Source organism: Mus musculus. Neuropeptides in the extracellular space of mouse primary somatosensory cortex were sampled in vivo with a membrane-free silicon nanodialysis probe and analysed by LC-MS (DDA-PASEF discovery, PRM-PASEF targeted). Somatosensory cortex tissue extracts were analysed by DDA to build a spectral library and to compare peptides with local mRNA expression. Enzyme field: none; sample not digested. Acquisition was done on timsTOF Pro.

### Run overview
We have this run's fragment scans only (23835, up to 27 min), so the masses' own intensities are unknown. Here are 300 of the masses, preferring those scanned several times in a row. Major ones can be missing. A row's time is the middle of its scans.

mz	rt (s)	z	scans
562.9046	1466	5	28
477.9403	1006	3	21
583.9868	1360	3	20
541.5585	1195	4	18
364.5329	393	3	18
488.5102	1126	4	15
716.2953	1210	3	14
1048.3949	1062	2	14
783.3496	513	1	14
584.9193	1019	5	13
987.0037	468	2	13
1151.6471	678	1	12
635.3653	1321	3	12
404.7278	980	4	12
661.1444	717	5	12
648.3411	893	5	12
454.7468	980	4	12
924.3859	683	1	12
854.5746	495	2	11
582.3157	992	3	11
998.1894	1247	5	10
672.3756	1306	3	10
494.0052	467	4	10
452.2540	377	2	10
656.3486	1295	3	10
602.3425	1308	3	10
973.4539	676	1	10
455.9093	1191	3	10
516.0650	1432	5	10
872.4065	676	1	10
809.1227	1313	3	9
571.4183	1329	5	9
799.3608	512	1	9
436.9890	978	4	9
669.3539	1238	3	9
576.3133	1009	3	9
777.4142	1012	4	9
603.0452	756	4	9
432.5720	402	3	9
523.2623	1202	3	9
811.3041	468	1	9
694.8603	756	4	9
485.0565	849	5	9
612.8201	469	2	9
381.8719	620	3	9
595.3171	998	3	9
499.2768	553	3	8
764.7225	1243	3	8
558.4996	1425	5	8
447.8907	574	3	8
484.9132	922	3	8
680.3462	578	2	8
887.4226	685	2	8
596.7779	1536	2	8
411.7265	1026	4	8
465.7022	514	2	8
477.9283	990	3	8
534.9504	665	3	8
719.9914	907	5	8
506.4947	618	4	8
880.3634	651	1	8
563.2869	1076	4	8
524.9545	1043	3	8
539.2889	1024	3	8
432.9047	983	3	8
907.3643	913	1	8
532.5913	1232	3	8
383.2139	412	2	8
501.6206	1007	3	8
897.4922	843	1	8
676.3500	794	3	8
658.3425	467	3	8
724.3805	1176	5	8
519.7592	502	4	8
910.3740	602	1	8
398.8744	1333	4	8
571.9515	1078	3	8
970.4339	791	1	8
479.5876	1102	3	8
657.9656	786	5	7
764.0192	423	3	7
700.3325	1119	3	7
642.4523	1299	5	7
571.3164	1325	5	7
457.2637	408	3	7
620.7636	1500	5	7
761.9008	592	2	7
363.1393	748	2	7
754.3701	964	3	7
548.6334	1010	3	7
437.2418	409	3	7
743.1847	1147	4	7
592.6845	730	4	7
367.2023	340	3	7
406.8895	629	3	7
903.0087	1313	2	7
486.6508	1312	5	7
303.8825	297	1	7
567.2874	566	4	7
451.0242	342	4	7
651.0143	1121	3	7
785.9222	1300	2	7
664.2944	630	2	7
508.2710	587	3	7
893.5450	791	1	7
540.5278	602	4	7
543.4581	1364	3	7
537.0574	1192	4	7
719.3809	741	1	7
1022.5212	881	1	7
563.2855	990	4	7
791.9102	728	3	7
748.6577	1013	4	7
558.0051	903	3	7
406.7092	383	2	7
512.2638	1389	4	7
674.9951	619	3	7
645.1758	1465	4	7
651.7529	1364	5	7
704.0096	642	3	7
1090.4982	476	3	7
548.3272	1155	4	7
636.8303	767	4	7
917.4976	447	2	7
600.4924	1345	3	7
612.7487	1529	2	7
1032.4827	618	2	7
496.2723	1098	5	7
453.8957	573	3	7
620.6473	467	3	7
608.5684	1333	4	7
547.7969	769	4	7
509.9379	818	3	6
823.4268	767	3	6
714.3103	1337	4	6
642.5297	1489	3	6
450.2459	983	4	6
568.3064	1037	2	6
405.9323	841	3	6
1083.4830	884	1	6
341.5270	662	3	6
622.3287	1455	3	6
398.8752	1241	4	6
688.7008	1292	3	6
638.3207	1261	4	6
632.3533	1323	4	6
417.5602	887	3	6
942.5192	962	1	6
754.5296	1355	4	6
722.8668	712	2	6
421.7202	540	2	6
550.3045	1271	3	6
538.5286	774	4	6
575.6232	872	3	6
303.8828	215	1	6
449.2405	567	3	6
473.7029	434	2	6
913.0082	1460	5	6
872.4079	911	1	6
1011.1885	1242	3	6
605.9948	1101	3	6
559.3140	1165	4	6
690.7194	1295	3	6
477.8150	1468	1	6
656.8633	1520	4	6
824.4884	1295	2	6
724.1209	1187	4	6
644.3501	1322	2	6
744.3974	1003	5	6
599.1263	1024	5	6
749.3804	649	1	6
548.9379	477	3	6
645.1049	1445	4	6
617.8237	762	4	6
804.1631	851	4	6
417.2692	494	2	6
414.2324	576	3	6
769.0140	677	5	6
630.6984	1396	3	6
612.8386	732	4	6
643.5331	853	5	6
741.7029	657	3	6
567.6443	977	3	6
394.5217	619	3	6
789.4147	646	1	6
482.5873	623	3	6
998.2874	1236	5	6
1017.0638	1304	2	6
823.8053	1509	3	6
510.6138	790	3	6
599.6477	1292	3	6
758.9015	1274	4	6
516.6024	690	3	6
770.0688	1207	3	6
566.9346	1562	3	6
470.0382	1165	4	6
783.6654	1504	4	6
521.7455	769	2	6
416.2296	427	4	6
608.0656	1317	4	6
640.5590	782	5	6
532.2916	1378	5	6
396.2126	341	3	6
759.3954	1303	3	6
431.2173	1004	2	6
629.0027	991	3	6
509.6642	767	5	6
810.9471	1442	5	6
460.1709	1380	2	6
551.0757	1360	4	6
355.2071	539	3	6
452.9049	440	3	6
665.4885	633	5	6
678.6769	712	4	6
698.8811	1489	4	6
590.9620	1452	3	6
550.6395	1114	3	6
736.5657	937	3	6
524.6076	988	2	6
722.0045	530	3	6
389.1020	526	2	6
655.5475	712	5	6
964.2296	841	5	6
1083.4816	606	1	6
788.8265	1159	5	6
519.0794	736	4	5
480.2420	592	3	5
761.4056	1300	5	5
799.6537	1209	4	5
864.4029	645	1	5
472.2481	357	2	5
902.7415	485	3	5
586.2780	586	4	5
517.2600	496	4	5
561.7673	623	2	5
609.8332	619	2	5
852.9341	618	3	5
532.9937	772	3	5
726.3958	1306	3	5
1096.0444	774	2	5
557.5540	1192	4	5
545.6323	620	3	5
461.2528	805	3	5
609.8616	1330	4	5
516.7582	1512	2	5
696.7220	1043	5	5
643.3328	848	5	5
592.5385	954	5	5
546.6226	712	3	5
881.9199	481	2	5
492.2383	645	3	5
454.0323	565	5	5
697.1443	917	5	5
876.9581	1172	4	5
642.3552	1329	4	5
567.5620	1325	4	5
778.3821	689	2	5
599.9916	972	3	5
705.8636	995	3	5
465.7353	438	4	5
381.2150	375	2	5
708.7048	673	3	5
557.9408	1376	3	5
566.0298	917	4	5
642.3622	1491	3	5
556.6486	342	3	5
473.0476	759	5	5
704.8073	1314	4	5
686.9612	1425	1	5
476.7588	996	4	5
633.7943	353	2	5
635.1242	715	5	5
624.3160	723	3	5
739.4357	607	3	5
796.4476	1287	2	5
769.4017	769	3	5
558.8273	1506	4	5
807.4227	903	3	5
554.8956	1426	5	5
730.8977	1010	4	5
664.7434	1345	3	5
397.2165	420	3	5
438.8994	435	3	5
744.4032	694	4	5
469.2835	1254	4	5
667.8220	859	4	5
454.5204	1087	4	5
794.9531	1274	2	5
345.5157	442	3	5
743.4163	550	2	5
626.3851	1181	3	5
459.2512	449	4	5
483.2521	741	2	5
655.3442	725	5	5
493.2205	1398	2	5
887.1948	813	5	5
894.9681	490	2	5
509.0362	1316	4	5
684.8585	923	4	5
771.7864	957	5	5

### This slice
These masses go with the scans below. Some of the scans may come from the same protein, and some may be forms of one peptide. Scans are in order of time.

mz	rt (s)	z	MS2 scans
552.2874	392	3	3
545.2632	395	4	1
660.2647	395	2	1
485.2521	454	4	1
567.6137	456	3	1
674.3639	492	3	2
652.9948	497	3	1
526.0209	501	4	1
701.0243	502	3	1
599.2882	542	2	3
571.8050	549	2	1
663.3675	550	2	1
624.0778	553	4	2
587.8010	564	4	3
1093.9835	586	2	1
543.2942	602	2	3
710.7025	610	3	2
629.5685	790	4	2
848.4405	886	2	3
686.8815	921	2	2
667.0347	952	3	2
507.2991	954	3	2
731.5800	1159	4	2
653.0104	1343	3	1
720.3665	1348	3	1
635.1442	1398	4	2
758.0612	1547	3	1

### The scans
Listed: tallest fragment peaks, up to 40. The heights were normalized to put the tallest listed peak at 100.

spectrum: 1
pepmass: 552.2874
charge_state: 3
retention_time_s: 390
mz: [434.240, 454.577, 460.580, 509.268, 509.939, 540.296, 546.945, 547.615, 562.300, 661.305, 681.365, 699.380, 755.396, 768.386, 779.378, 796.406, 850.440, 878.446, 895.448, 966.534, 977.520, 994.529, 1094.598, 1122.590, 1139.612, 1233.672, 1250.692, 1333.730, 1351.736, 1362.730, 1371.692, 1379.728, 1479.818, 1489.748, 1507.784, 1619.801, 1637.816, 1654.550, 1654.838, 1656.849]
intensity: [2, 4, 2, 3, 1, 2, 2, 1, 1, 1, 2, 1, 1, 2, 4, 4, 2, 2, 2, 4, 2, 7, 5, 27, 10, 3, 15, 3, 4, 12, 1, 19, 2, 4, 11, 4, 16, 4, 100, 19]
Peptide: GARPREEVVQKEQE
Assignment confidence: fairly high
Peak identities: y5 at 661.305; b12-H2O(2+) at 681.365; y12-NH3(2+) at 755.396; b7-NH3 at 779.378; b7 at 796.406; b8-NH3 at 878.446; a9 at 966.534; b9-NH3 at 977.520; b9 at 994.529; a10 at 1094.598; b10 at 1122.590; b11-NH3 at 1233.672; b11 at 1250.692; a12 at 1351.736; b12-NH3 at 1362.730; b12 at 1379.728; b13-H2O at 1489.748; b13 at 1507.784; precursor at 1654.838

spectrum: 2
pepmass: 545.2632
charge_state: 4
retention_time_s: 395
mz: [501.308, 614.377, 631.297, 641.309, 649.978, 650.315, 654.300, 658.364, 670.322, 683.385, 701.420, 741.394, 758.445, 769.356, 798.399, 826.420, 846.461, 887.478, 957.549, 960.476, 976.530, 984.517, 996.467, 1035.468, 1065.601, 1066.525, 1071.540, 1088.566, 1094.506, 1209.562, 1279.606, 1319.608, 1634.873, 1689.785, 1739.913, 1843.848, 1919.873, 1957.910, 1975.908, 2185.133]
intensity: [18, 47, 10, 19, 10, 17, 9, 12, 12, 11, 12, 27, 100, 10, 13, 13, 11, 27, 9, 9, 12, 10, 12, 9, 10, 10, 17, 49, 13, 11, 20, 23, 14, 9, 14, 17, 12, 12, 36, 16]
Peptide: unassigned

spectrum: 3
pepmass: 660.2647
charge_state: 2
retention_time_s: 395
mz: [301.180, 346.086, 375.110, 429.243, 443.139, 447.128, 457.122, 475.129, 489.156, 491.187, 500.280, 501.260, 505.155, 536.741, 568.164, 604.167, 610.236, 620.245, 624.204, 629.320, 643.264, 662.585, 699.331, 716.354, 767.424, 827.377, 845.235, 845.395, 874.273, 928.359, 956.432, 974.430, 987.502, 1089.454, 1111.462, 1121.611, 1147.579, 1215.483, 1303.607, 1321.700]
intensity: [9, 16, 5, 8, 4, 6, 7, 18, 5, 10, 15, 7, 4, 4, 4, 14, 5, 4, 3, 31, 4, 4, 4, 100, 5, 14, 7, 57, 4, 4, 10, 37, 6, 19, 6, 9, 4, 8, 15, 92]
Peptide: DDDEESEAQGPK
Assignment confidence: high
Peak identities: b3 at 346.086; y4 at 429.243; b4-H2O at 457.122; b4 at 475.129; y5 at 500.280; b5 at 604.167; y6 at 629.320; y7-NH3 at 699.331; y7 at 716.354; y8-H2O at 827.377; y8 at 845.395; y9-H2O at 956.432; y9 at 974.430; y10 at 1089.454

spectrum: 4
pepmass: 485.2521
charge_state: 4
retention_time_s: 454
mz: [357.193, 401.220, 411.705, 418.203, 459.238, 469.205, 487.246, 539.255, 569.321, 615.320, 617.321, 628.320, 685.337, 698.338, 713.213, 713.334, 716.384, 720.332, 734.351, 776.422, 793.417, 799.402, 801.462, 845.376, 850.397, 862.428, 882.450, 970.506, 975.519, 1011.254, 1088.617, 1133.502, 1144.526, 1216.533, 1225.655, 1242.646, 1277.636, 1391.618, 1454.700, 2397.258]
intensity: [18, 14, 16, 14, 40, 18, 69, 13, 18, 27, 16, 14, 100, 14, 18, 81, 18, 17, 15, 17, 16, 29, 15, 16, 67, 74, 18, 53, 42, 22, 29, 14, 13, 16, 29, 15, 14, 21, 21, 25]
Peptide: MRAQPEHIISEGRGKTQ
Assignment confidence: fairly high
Peak identities: b4 at 487.246; b6 at 713.334; b7 at 850.397; y8 at 862.428; y9 at 975.519; y10 at 1088.617; y11 at 1225.655

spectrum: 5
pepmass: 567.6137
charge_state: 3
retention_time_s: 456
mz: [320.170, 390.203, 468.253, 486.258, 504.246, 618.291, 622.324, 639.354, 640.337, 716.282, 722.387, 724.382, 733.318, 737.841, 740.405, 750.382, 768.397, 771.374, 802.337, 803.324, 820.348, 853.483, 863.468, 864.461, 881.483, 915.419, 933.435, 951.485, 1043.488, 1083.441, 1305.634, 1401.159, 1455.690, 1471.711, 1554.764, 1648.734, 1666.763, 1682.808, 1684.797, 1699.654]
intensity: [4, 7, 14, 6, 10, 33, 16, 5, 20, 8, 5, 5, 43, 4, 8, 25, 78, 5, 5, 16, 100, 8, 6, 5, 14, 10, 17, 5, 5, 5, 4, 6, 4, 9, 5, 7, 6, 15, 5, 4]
Peptide: EVRTPGQLSDNNSRQ
Assignment confidence: high
Peak identities: y3 at 390.203; b4-H2O at 468.253; b4 at 486.258; y4 at 504.246; y5 at 618.291; b6-H2O at 622.324; b6 at 640.337; y6-NH3 at 716.282; y6 at 733.318; a7 at 740.405; b7-H2O at 750.382; b7 at 768.397; y7-H2O at 802.337; y7-NH3 at 803.324; y7 at 820.348; a8 at 853.483; b8-H2O at 863.468; b8-NH3 at 864.461; b8 at 881.483; y8-H2O at 915.419; y8 at 933.435; b9-NH3 at 951.485; y9-H2O at 1043.488; y13-NH3 at 1455.690; b14 at 1554.764

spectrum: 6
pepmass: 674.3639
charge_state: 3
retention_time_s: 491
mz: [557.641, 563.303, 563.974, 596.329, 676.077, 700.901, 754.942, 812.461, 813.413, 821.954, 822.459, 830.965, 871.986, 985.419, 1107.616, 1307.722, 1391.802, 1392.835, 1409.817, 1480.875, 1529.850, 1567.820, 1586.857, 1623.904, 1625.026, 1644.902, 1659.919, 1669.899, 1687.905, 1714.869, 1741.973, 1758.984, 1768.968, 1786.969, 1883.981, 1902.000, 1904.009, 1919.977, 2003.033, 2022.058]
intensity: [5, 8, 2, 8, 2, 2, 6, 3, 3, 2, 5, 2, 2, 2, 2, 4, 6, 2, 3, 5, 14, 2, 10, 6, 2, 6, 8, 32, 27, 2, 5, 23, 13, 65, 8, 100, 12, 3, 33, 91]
Peptide: YDKRGIVRKVNAEGTVDT
Assignment confidence: fairly high
Peak identities: b12(2+) at 700.901; y16(2+) at 871.986; b13 at 1529.850; b14 at 1586.857; a15 at 1659.919; b15-H2O at 1669.899; b15 at 1687.905; a16 at 1758.984; b16-H2O at 1768.968; b16 at 1786.969; b17-H2O at 1883.981; b17 at 1902.000

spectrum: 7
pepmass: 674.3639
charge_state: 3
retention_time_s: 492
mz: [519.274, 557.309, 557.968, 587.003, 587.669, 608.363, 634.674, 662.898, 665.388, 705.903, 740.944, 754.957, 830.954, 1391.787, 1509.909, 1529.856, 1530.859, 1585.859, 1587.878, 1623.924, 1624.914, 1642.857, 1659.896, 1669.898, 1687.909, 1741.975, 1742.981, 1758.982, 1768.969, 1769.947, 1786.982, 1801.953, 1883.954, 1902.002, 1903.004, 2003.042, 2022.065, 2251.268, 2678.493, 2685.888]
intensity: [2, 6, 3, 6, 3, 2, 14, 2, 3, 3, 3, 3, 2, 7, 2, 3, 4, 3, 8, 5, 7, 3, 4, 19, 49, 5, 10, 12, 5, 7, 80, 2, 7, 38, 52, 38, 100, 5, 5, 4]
The same precursor as scan 6 and at about the same time. Recurring here: that scan's b13, b15, b16 and b17.
Peptide: YDKRGIVRKVNAEGTVDT
Assignment confidence: fairly high
Peak identities: b10(2+) at 608.363; b11(2+) at 665.388; b13 at 1529.856; b13 iso1 at 1530.859; b15-H2O at 1669.898; b15 at 1687.909; y16 at 1742.981; a16 at 1758.982; b16-H2O at 1768.969; b16-NH3 at 1769.947; b16 at 1786.982; b17 at 1902.002; b17 iso1 at 1903.004

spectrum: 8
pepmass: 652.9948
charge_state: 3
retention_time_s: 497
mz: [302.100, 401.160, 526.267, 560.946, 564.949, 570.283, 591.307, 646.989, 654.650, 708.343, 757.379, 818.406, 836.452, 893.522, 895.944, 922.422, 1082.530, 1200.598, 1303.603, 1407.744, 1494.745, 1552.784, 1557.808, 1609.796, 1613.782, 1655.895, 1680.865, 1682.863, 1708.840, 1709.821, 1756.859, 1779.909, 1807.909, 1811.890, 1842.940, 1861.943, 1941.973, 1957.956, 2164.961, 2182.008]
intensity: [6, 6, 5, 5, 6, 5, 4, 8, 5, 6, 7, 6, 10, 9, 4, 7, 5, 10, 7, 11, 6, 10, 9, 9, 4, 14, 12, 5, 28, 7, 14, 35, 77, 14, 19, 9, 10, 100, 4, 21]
Peptide: DGEVIKDSKQEHKDVVM
Assignment confidence: high
Peak identities: b3 at 302.100; b4 at 401.160; y5 at 591.307; precursor-H2O(3+) at 646.989; b7 at 757.379; b16-NH3(2+) at 895.944; b10-H2O at 1082.530; y10 at 1200.598; b13 at 1494.745; b14 at 1609.796; y14 at 1655.895; b15 at 1708.840; a16 at 1779.909; b16 at 1807.909

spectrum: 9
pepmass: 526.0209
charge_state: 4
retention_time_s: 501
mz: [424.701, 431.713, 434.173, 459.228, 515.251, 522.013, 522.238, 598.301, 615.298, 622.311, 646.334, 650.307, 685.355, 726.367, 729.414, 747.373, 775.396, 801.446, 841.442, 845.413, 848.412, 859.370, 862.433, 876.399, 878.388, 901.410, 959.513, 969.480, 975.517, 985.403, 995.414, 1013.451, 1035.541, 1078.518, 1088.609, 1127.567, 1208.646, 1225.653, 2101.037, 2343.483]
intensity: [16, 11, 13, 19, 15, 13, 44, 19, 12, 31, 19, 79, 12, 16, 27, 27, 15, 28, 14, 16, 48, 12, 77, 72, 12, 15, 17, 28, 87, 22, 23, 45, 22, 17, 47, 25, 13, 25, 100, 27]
Relative to scan 4, the neutral mass is about 163.08 Da heavier. Shared peaks include that scan's y8, y9, y10 and y11. Shifted by that mass: that scan's b4 to 650.307 (b5 here), b6 to 876.399 (b7 here), b7 to 1013.451 (b8 here).
Peptide: YMRAQPEHIISEGRGKTQ
Assignment confidence: fairly high
Peak identities: a5 at 622.311; b5 at 650.307; b6 at 747.373; y7 at 775.396; y8-NH3 at 845.413; b7-NH3 at 859.370; y8 at 862.433; b7 at 876.399; b17-NH3(2+) at 969.480; y9 at 975.517; b8 at 1013.451; y10 at 1088.609; y11-NH3 at 1208.646; y11 at 1225.653; precursor at 2101.037

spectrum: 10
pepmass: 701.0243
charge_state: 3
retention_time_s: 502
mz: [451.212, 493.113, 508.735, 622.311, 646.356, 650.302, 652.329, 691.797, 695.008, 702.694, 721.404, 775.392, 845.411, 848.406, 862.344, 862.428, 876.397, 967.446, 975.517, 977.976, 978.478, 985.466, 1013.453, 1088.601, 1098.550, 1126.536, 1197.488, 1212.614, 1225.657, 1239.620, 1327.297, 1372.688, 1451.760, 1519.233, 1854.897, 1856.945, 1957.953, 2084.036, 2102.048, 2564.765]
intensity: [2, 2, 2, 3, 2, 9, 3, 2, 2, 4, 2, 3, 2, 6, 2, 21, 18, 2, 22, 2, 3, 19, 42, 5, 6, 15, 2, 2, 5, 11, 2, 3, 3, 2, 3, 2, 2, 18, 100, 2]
Same neutral mass as scan 9, at another charge and at about the same time. Recurring here: scan 9's b5, b7, b8, y7, y8, y9, y10 and y11.
Peptide: YMRAQPEHIISEGRGKTQ
Assignment confidence: fairly high
Peak identities: b3 at 451.212; a5 at 622.311; y6 at 646.356; b5 at 650.302; precursor-H2O(3+) at 695.008; y7 at 775.392; y8-NH3 at 845.411; a7 at 848.406; y8 at 862.428; b7 at 876.397; y9 at 975.517; b17(2+) at 977.976; b17(2+) iso1 at 978.478; b8 at 1013.453; y10 at 1088.601; b9 at 1126.536; y11 at 1225.657; b10 at 1239.620; y13 at 1451.760

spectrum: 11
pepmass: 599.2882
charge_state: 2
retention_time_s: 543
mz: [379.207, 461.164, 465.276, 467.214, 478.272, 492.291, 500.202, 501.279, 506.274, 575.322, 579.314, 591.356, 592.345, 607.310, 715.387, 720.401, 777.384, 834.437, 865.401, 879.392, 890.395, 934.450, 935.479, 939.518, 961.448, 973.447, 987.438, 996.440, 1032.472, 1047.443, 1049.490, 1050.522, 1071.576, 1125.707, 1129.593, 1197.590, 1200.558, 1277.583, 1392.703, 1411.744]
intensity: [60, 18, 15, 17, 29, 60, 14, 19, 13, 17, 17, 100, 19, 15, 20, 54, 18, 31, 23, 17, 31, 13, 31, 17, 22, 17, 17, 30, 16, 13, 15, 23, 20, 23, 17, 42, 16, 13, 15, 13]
Peptide: IHQLVENTDE
Assignment confidence: fairly high
Peak identities: b3 at 379.207; int(HQLV) at 478.272; b4 at 492.291; b5 at 591.356; b6 at 720.401; b7 at 834.437; b8 at 935.479; b9 at 1050.522

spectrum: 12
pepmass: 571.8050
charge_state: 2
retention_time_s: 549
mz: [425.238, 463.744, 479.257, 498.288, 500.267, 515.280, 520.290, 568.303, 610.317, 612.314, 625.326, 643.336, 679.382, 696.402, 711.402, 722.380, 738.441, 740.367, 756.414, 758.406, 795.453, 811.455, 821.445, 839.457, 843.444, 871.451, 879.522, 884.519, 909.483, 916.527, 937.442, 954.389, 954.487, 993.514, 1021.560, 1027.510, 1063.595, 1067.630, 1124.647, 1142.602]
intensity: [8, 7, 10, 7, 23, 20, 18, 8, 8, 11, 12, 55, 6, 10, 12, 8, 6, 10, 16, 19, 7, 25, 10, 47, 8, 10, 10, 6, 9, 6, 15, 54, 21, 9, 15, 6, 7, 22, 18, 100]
Peptide: [Acetyl]-SEKKQPVDLG
Assignment confidence: high
Peak identities: int(PVDL) at 425.238; y5 at 500.267; b4 at 515.280; y6-H2O at 610.317; b5-H2O at 625.326; b5 at 643.336; b6-H2O at 722.380; y7 at 756.414; b7-H2O at 821.445; b7 at 839.457; y8 at 884.519; b8-NH3 at 937.442; b8 at 954.487; precursor at 1142.602

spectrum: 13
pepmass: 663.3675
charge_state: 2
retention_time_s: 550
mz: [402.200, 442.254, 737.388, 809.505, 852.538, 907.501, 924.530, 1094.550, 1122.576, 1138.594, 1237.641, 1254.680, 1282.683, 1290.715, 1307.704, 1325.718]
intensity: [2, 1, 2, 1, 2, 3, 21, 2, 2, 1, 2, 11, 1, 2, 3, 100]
Peptide: AVGVRLRGDPTNA
Assignment confidence: fairly high
Peak identities: y4 at 402.200; b8 at 809.505; b9-NH3 at 907.501; b9 at 924.530; y11-NH3 at 1138.594; y12-NH3 at 1237.641; y12 at 1254.680

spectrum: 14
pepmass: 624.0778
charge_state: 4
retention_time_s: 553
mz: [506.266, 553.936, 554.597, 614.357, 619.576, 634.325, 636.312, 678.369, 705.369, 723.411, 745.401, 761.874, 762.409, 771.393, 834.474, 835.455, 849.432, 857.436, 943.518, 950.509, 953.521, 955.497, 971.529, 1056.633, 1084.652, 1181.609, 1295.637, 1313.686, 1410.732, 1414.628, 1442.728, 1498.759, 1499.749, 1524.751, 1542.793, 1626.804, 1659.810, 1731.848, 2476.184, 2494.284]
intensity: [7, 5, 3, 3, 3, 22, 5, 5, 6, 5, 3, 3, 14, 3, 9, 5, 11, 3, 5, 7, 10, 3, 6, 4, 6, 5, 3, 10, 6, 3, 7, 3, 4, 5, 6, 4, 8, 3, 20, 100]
Peptide: ALRYTTKHLNDETTSKQIRSM
Assignment confidence: fairly high
Peak identities: y4 at 506.266; y14(3+) at 553.936; precursor-H2O(4+) at 619.576; y5 at 634.325; y6-NH3 at 745.401; y13(2+) at 761.874; y6 at 762.409; b7 at 834.474; b15-H2O(2+) at 857.436; y8 at 950.509; b8-H2O at 953.521; b8 at 971.529; b10-NH3 at 1181.609; y11 at 1295.637; b11 at 1313.686; b12 at 1442.728; b14-H2O at 1626.804; y14 at 1659.810; b15 at 1731.848

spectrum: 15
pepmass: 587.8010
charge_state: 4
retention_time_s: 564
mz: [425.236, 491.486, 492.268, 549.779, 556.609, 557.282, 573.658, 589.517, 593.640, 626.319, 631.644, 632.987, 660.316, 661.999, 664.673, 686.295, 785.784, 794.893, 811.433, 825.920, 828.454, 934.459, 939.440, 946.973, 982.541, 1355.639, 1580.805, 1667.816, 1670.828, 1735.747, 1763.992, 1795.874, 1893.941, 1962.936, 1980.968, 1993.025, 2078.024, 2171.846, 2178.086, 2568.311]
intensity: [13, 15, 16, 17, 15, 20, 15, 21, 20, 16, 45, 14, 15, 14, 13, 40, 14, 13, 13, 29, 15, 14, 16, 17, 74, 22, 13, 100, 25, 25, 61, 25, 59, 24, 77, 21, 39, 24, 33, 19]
Peptide: AVTPSPQPSKEEDGPPALERRS
Assignment confidence: fairly high
Peak identities: y15(3+) at 556.609; b12(2+) at 626.319; y17(3+) at 631.644; int(PSKEED) at 686.295; y7-NH3 at 811.433; y15-NH3(2+) at 825.920; y7 at 828.454; y17(2+) at 946.973; y9 at 982.541; y12 at 1355.639; y15 at 1667.816; b17-H2O at 1670.828; y16 at 1795.874; y18-NH3 at 1962.936; y20 at 2178.086

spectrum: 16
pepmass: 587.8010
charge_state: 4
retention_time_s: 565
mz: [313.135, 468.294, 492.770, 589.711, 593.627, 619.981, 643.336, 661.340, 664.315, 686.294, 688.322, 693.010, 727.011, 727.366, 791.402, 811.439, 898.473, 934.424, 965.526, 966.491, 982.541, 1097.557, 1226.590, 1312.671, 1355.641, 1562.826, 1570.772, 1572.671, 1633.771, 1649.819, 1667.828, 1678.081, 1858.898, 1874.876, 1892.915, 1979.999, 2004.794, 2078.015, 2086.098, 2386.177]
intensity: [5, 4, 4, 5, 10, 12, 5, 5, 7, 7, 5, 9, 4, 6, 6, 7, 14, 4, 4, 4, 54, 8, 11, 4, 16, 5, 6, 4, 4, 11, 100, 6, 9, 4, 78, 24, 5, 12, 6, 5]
Same precursor as scan 15 and at about the same time. The peaks in common include scan 15's y9, y12 and y15.
Peptide: AVTPSPQPSKEEDGPPALERRS
Assignment confidence: fairly high
Peak identities: y5-NH3 at 643.336; b7-NH3 at 664.315; int(PSKEED) at 686.294; y19(3+) at 693.010; y7-NH3 at 811.439; y9-NH3 at 965.526; y9 at 982.541; y10 at 1097.557; y11 at 1226.590; y12 at 1355.641; y14 at 1570.772; y15-H2O at 1649.819; y15 at 1667.828; y17 at 1892.915; y18 at 1979.999

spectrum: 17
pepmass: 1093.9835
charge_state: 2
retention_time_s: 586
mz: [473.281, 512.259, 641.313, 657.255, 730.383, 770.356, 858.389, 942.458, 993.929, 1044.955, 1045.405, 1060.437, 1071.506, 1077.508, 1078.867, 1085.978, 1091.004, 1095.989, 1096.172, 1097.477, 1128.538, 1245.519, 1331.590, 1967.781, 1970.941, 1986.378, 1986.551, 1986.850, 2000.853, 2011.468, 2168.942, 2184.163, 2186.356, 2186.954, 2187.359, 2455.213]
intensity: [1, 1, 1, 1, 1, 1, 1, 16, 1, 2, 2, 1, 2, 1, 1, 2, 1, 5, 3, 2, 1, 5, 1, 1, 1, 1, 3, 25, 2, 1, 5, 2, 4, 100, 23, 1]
Peptide: VTPVDEESSDGEPDQEAVQR
Assignment confidence: fairly high
Peak identities: y4 at 473.281; b6 at 641.313; y6 at 730.383; b7 at 770.356; y8 at 942.458; y18(2+) at 993.929; y9 at 1071.506; b12 at 1245.519; y18 at 1986.850; precursor at 2186.954

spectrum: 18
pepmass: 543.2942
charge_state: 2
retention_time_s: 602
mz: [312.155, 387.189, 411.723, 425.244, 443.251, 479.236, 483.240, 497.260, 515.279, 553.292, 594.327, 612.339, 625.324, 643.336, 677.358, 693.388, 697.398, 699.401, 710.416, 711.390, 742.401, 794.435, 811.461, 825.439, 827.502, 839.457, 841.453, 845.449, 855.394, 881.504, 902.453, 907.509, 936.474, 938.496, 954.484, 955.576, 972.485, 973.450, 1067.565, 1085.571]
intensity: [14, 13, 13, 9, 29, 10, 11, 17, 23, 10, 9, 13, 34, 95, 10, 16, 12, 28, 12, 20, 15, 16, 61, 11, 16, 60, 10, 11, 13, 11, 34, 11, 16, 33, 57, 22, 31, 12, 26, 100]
Compared with scan 12, this peptide measures about 57.02 Da lighter. The peaks in common include that scan's b4, b5, b7 and b8. Shifted by that mass: that scan's y5 to 443.251 (y4 here), y7 to 699.401 (y6 here), y8 to 827.502 (y7 here).
Peptide: [Acetyl]-SEKKQPVDL
Assignment confidence: high
Peak identities: int(PVD) at 312.155; b3 at 387.189; b7-NH3(2+) at 411.723; y4-H2O at 425.244; y4 at 443.251; b4 at 515.279; y5-H2O at 553.292; b5-H2O at 625.324; b5 at 643.336; y6 at 699.401; a7 at 811.461; y7 at 827.502; b7 at 839.457; b8-H2O at 936.474; b8 at 954.484

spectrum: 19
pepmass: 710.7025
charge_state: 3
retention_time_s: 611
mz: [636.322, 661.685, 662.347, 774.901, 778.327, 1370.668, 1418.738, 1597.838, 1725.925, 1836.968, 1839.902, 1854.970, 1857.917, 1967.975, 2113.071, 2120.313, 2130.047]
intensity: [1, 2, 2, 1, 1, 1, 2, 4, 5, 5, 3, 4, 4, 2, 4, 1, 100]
Against scan 1, this peptide measures about 475.25 Da heavier. Shifted by that mass: scan 1's b10 to 1597.838 (b15 here), b11 to 1725.925 (b16 here), b12 to 1854.970 (b17 here).
Peptide: SAIFGGARPREEVVQKEQE
Assignment confidence: fairly high
Peak identities: b12(2+) at 636.322; y11 at 1370.668; b15 at 1597.838; b16 at 1725.925; b17-H2O at 1836.968; b17 at 1854.970

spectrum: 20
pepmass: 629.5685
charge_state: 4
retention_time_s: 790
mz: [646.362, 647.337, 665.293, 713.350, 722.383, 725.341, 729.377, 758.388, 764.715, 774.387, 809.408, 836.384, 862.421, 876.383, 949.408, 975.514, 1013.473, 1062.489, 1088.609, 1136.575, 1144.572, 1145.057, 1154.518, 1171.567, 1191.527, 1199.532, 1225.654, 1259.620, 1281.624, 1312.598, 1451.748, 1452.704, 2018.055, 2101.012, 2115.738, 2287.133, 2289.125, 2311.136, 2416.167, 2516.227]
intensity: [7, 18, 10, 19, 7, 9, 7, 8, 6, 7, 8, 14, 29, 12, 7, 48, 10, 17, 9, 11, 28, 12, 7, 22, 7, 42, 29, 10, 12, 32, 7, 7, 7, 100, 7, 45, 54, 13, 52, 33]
Compared with scan 9, this peptide measures about 414.19 Da heavier. Recurring here: that scan's y8, y9, y10 and y11.
Peptide: VEWYMRAQPEHIISEGRGKTQ
Assignment confidence: fairly high
Peak identities: y6 at 646.362; y7-NH3 at 758.388; y8 at 862.421; y9 at 975.514; y10 at 1088.609; y11 at 1225.654; y13 at 1451.748; y18 at 2101.012; y19 at 2287.133; y20 at 2416.167

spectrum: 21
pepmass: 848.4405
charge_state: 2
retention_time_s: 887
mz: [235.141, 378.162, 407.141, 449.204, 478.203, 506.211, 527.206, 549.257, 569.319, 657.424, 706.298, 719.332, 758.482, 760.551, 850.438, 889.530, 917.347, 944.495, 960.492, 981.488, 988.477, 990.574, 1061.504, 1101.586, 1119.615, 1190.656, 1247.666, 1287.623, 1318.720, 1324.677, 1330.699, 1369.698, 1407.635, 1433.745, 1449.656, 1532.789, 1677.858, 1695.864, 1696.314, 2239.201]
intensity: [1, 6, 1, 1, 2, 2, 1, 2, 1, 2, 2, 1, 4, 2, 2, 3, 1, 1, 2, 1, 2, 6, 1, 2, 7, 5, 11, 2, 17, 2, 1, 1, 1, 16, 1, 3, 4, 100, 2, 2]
Peptide: YVDAGAETMTQRLLK
Assignment confidence: high
Peak identities: a2 at 235.141; b3 at 378.162; b4 at 449.204; b7 at 706.298; y6 at 758.482; y7 at 889.530; y8 at 990.574; y9 at 1119.615; y10 at 1190.656; y11 at 1247.666; y12 at 1318.720; y13 at 1433.745; y14 at 1532.789; precursor at 1695.864

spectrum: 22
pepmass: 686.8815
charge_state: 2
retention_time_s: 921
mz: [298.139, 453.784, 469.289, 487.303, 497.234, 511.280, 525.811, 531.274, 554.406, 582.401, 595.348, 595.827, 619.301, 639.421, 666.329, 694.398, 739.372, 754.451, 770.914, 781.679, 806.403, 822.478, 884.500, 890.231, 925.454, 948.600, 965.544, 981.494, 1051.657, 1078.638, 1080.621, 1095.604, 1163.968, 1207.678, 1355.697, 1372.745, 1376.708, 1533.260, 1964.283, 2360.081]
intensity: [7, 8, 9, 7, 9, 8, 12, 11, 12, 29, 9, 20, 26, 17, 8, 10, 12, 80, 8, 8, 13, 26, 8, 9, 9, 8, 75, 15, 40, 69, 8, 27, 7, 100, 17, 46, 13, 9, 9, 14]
Peptide: ARKLIGDPNLEF
Assignment confidence: high
Peak identities: a5 at 554.406; b5 at 582.401; b11-H2O(2+) at 595.348; b11-NH3(2+) at 595.827; y5 at 619.301; b6 at 639.421; b7 at 754.451; b9 at 965.544; b10 at 1078.638; b11 at 1207.678; precursor at 1372.745

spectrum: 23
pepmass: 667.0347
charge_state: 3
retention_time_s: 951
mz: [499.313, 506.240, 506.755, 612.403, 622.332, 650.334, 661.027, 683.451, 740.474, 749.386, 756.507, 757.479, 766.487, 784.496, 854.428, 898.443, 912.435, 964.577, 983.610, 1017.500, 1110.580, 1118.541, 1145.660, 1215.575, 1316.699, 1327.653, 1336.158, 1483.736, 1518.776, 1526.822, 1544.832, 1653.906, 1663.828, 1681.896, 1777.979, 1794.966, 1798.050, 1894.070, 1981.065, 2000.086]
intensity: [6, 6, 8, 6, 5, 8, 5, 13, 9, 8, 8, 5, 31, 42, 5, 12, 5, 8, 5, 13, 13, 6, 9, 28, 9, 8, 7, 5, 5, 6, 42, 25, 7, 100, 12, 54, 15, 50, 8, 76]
Peptide: RTLKLATPTYGDLNHLVS
Assignment confidence: high
Peak identities: b5 at 612.403; precursor-H2O(3+) at 661.027; b6 at 683.451; a7 at 756.507; b7-H2O at 766.487; b7 at 784.496; y8 at 854.428; b9-H2O at 964.577; y9 at 1017.500; y10 at 1118.541; b10 at 1145.660; y11 at 1215.575; y14-NH3 at 1483.736; b14-H2O at 1526.822; b14 at 1544.832; a15 at 1653.906; b15 at 1681.896; b16-NH3 at 1777.979; b16 at 1794.966; b17 at 1894.070

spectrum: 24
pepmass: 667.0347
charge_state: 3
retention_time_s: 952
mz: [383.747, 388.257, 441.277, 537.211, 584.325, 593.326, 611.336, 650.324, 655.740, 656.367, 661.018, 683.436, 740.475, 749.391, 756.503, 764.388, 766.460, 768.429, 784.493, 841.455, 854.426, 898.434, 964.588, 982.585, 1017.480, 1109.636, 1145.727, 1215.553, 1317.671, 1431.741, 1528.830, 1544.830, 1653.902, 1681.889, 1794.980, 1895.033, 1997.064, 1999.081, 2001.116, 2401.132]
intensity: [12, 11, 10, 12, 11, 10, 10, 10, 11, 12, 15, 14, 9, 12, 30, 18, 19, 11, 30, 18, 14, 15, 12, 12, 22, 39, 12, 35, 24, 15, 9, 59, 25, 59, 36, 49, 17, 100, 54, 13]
Same precursor as scan 23 and at about the same time. Recurring here: that scan's b6, b7, b14, b15, b16, y8 and y9.
Peptide: RTLKLATPTYGDLNHLVS
Assignment confidence: fairly high
Peak identities: b7-H2O(2+) at 383.747; b8(2+) at 441.277; b11-NH3(2+) at 593.326; precursor-H2O(3+) at 661.018; b6 at 683.436; a7 at 756.503; b14-NH3(2+) at 764.388; b7 at 784.493; b15(2+) at 841.455; y8 at 854.426; b9-H2O at 964.588; b9 at 982.585; y9 at 1017.480; b14 at 1544.830; b15 at 1681.889; b16 at 1794.980; precursor at 1999.081

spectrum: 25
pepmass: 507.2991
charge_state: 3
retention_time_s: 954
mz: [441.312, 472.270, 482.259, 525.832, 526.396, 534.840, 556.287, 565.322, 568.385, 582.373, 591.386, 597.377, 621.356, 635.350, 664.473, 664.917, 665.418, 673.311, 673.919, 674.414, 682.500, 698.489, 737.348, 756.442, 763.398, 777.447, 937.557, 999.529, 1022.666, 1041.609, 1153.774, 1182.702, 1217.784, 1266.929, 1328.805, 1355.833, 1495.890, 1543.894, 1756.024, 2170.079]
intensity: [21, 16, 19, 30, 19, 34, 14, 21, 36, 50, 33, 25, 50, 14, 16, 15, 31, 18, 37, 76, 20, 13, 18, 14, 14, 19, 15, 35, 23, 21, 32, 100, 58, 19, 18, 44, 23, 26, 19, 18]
Peptide: [Acetyl]-MEEKLKKAKIIF
Assignment confidence: fairly high
Peak identities: int(LKKA) at 441.312; y5 at 591.386; b10(2+) at 621.356; y11-H2O(2+) at 664.917; y11-NH3(2+) at 665.418; b5 at 673.311; y11(2+) at 673.919; y10 at 1217.784; y11-H2O at 1328.805

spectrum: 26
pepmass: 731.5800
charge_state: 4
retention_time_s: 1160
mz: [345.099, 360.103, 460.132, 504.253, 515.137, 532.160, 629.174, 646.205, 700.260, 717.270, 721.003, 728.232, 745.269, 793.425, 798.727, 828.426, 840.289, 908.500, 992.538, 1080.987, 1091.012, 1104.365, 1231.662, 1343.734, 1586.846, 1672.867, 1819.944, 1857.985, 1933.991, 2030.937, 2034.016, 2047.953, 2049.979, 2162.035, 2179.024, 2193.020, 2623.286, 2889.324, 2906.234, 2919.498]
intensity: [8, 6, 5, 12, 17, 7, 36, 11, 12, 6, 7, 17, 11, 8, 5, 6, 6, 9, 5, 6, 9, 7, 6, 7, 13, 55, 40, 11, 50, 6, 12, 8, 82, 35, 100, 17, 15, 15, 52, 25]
Peptide: WDDDNVEDDFSNQLRAELEKHGYK
Assignment confidence: fairly high
Peak identities: int(DDN) at 345.099; int(EDD) at 360.103; y4 at 504.253; b4 at 532.160; b5-NH3 at 629.174; b5 at 646.205; b6 at 745.269; y13(2+) at 793.425; y14-NH3(2+) at 828.426; b9 at 1104.365; y11 at 1343.734; y14 at 1672.867; y15 at 1819.944; y17 at 2049.979; y18 at 2179.024

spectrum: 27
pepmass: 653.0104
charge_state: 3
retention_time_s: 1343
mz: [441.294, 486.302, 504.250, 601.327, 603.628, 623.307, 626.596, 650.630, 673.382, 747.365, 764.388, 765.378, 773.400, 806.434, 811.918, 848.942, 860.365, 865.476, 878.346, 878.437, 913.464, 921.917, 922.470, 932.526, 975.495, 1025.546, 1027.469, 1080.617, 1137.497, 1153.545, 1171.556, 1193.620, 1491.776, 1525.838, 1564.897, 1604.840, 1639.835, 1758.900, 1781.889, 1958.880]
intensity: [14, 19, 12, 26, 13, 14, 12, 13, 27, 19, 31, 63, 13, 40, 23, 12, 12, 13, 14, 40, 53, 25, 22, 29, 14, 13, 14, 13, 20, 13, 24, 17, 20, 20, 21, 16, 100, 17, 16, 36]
Peptide: ISAKSNYNFEKPFLWL
Assignment confidence: fairly high
Peak identities: int(KPFL) at 486.302; b9-H2O(2+) at 504.250; b6 at 601.327; b7-NH3 at 747.365; b7 at 764.388; b14-NH3(2+) at 811.918; b8 at 878.437; b15(2+) at 913.464; y15(2+) at 922.470; y7 at 932.526; y9 at 1193.620; b14 at 1639.835

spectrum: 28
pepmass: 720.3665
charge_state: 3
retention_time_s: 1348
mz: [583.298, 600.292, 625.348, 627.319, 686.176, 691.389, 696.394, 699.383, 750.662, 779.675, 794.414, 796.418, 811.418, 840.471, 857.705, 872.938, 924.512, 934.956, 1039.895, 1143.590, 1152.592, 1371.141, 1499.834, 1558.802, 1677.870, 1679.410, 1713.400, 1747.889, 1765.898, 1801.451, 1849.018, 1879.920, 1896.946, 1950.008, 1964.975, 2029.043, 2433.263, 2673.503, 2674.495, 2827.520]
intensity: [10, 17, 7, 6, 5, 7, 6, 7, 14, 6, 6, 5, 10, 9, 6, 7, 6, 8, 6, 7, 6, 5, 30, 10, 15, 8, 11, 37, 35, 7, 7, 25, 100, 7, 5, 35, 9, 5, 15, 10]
Peptide: PSAKQLADIGYKTFSASMML
Assignment confidence: fairly high
Peak identities: b7 at 696.394; b8-NH3 at 794.414; b8 at 811.418; b9 at 924.512; b17-H2O at 1747.889; b17 at 1765.898; b18-NH3 at 1879.920; b18 at 1896.946

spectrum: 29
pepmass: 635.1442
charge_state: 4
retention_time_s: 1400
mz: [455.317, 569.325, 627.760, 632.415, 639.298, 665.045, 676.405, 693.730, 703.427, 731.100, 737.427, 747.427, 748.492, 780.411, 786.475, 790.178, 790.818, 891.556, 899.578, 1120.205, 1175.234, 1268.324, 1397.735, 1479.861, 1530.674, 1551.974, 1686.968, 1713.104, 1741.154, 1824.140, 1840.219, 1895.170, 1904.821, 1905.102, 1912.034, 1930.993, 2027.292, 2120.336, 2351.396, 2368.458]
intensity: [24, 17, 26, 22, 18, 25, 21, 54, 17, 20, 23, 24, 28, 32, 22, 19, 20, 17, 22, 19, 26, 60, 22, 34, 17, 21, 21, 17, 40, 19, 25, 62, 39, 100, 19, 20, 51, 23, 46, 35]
Peptide: AVQNVADVAVLQKHLRKLVPLLL
Assignment confidence: low
Peak identities: y4 at 455.317; y20(2+) at 1120.205; y21-H2O(2+) at 1175.234; y15 at 1741.154; y16 at 1840.219

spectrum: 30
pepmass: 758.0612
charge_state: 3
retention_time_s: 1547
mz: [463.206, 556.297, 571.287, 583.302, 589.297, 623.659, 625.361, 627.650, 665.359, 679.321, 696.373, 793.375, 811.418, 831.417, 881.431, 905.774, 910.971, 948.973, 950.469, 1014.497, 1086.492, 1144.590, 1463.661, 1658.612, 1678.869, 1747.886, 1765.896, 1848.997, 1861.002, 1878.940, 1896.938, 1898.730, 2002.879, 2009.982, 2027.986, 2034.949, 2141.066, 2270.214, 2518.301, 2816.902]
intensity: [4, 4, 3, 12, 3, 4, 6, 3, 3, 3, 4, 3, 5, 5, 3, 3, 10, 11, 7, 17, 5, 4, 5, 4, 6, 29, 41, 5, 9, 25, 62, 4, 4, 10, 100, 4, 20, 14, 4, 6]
Compared with scan 28, the neutral mass is about 113.08 Da heavier. The peaks in common include scan 28's b8, b17 and b18.
Peptide: PSAKQLADIGYKTFSASMMLL
Assignment confidence: fairly high
Peak identities: b6 at 625.361; b8 at 811.418; b16-NH3(2+) at 831.417; b18(2+) at 948.973; b19(2+) at 1014.497; b11 at 1144.590; b16 at 1678.869; b17-H2O at 1747.886; b17 at 1765.896; b18-H2O at 1878.940; b18 at 1896.938; b19-H2O at 2009.982; b19 at 2027.986; b20 at 2141.066

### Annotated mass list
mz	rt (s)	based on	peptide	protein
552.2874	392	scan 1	GARPREEVVQKEQE	Eif4h
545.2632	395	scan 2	no label	-
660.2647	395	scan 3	DDDEESEAQGPK	Tubb3
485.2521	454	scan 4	MRAQPEHIISEGRGKTQ	Mpst
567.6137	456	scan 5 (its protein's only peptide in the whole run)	EVRTPGQLSDNNSRQ	Vps26b (rests on one peptide)
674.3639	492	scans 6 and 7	YDKRGIVRKVNAEGTVDT	Ak1
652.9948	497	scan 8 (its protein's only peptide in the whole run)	DGEVIKDSKQEHKDVVM	Gfap (rests on one peptide)
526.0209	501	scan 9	YMRAQPEHIISEGRGKTQ	Mpst
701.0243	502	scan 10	YMRAQPEHIISEGRGKTQ	Mpst
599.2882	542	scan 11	IHQLVENTDE	Tubb3
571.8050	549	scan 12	[Acetyl]-SEKKQPVDLG	Sem1
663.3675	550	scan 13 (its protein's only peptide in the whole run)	AVGVRLRGDPTNA	Hk1 (rests on one peptide)
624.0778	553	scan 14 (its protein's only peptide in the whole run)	ALRYTTKHLNDETTSKQIRSM	Cyrib (rests on one peptide)
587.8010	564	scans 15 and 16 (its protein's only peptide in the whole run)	AVTPSPQPSKEEDGPPALERRS	Inf2 (rests on one peptide)
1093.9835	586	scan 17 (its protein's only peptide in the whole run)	VTPVDEESSDGEPDQEAVQR	Sik3 (rests on one peptide)
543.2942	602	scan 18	[Acetyl]-SEKKQPVDL	Sem1
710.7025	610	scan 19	SAIFGGARPREEVVQKEQE	Eif4h
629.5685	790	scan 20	VEWYMRAQPEHIISEGRGKTQ	Mpst
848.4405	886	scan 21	YVDAGAETMTQRLLK	Ak1
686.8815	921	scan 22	ARKLIGDPNLEF	Ran (or a close relative)
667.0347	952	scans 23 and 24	RTLKLATPTYGDLNHLVS	Tubb3
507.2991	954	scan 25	[Acetyl]-MEEKLKKAKIIF	Ak1
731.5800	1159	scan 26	WDDDNVEDDFSNQLRAELEKHGYK	Sem1
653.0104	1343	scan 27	ISAKSNYNFEKPFLWL	Ran
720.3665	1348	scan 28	PSAKQLADIGYKTFSASMML	Cox14
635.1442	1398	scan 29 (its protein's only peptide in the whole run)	AVQNVADVAVLQKHLRKLVPLLL (uncertain)	Dync1h1, if the peptide is right (rests on one peptide)
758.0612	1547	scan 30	PSAKQLADIGYKTFSASMMLL	Cox14

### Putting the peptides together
- Scans 1 and 19: 2 peptides of Eukaryotic translation initiation factor 4H (Eif4h, Q9WUK2). These scans cover residues 230-248 of its 248 residues.
- Scans 3, 11, 23 and 24: 3 peptides of Tubulin beta-3 chain (Tubb3, Q9ERD7). These scans cover residues 189-198, 213-230 and 439-450 of its 450 residues.
- Scans 4, 9, 10 and 20: 3 peptides of 3-mercaptopyruvate sulfurtransferase (Mpst, Q99J99). These scans cover residues 277-297 of its 297 residues.
- Scans 6, 7, 21 and 25: 3 peptides of Adenylate kinase isoenzyme 1 (Ak1, Q9R0Y5). These scans cover residues 1-12, 117-131 and 164-181 of its 194 residues.
- Scans 12, 18 and 26: 3 peptides of 26S proteasome complex subunit SEM1 (Sem1, P60897). These scans cover residues 2-11 and 43-66 of its 70 residues.
- Scans 22 and 27: 2 peptides of GTP-binding nuclear protein Ran (Ran, P62827). These scans cover residues 149-176 of its 216 residues. 1 of the peptides could also come from a close relative.
- Scans 28 and 30: 2 peptides of Cytochrome c oxidase assembly protein COX14 (Cox14, Q8BH51). These scans cover residues 2-22 of its 57 residues.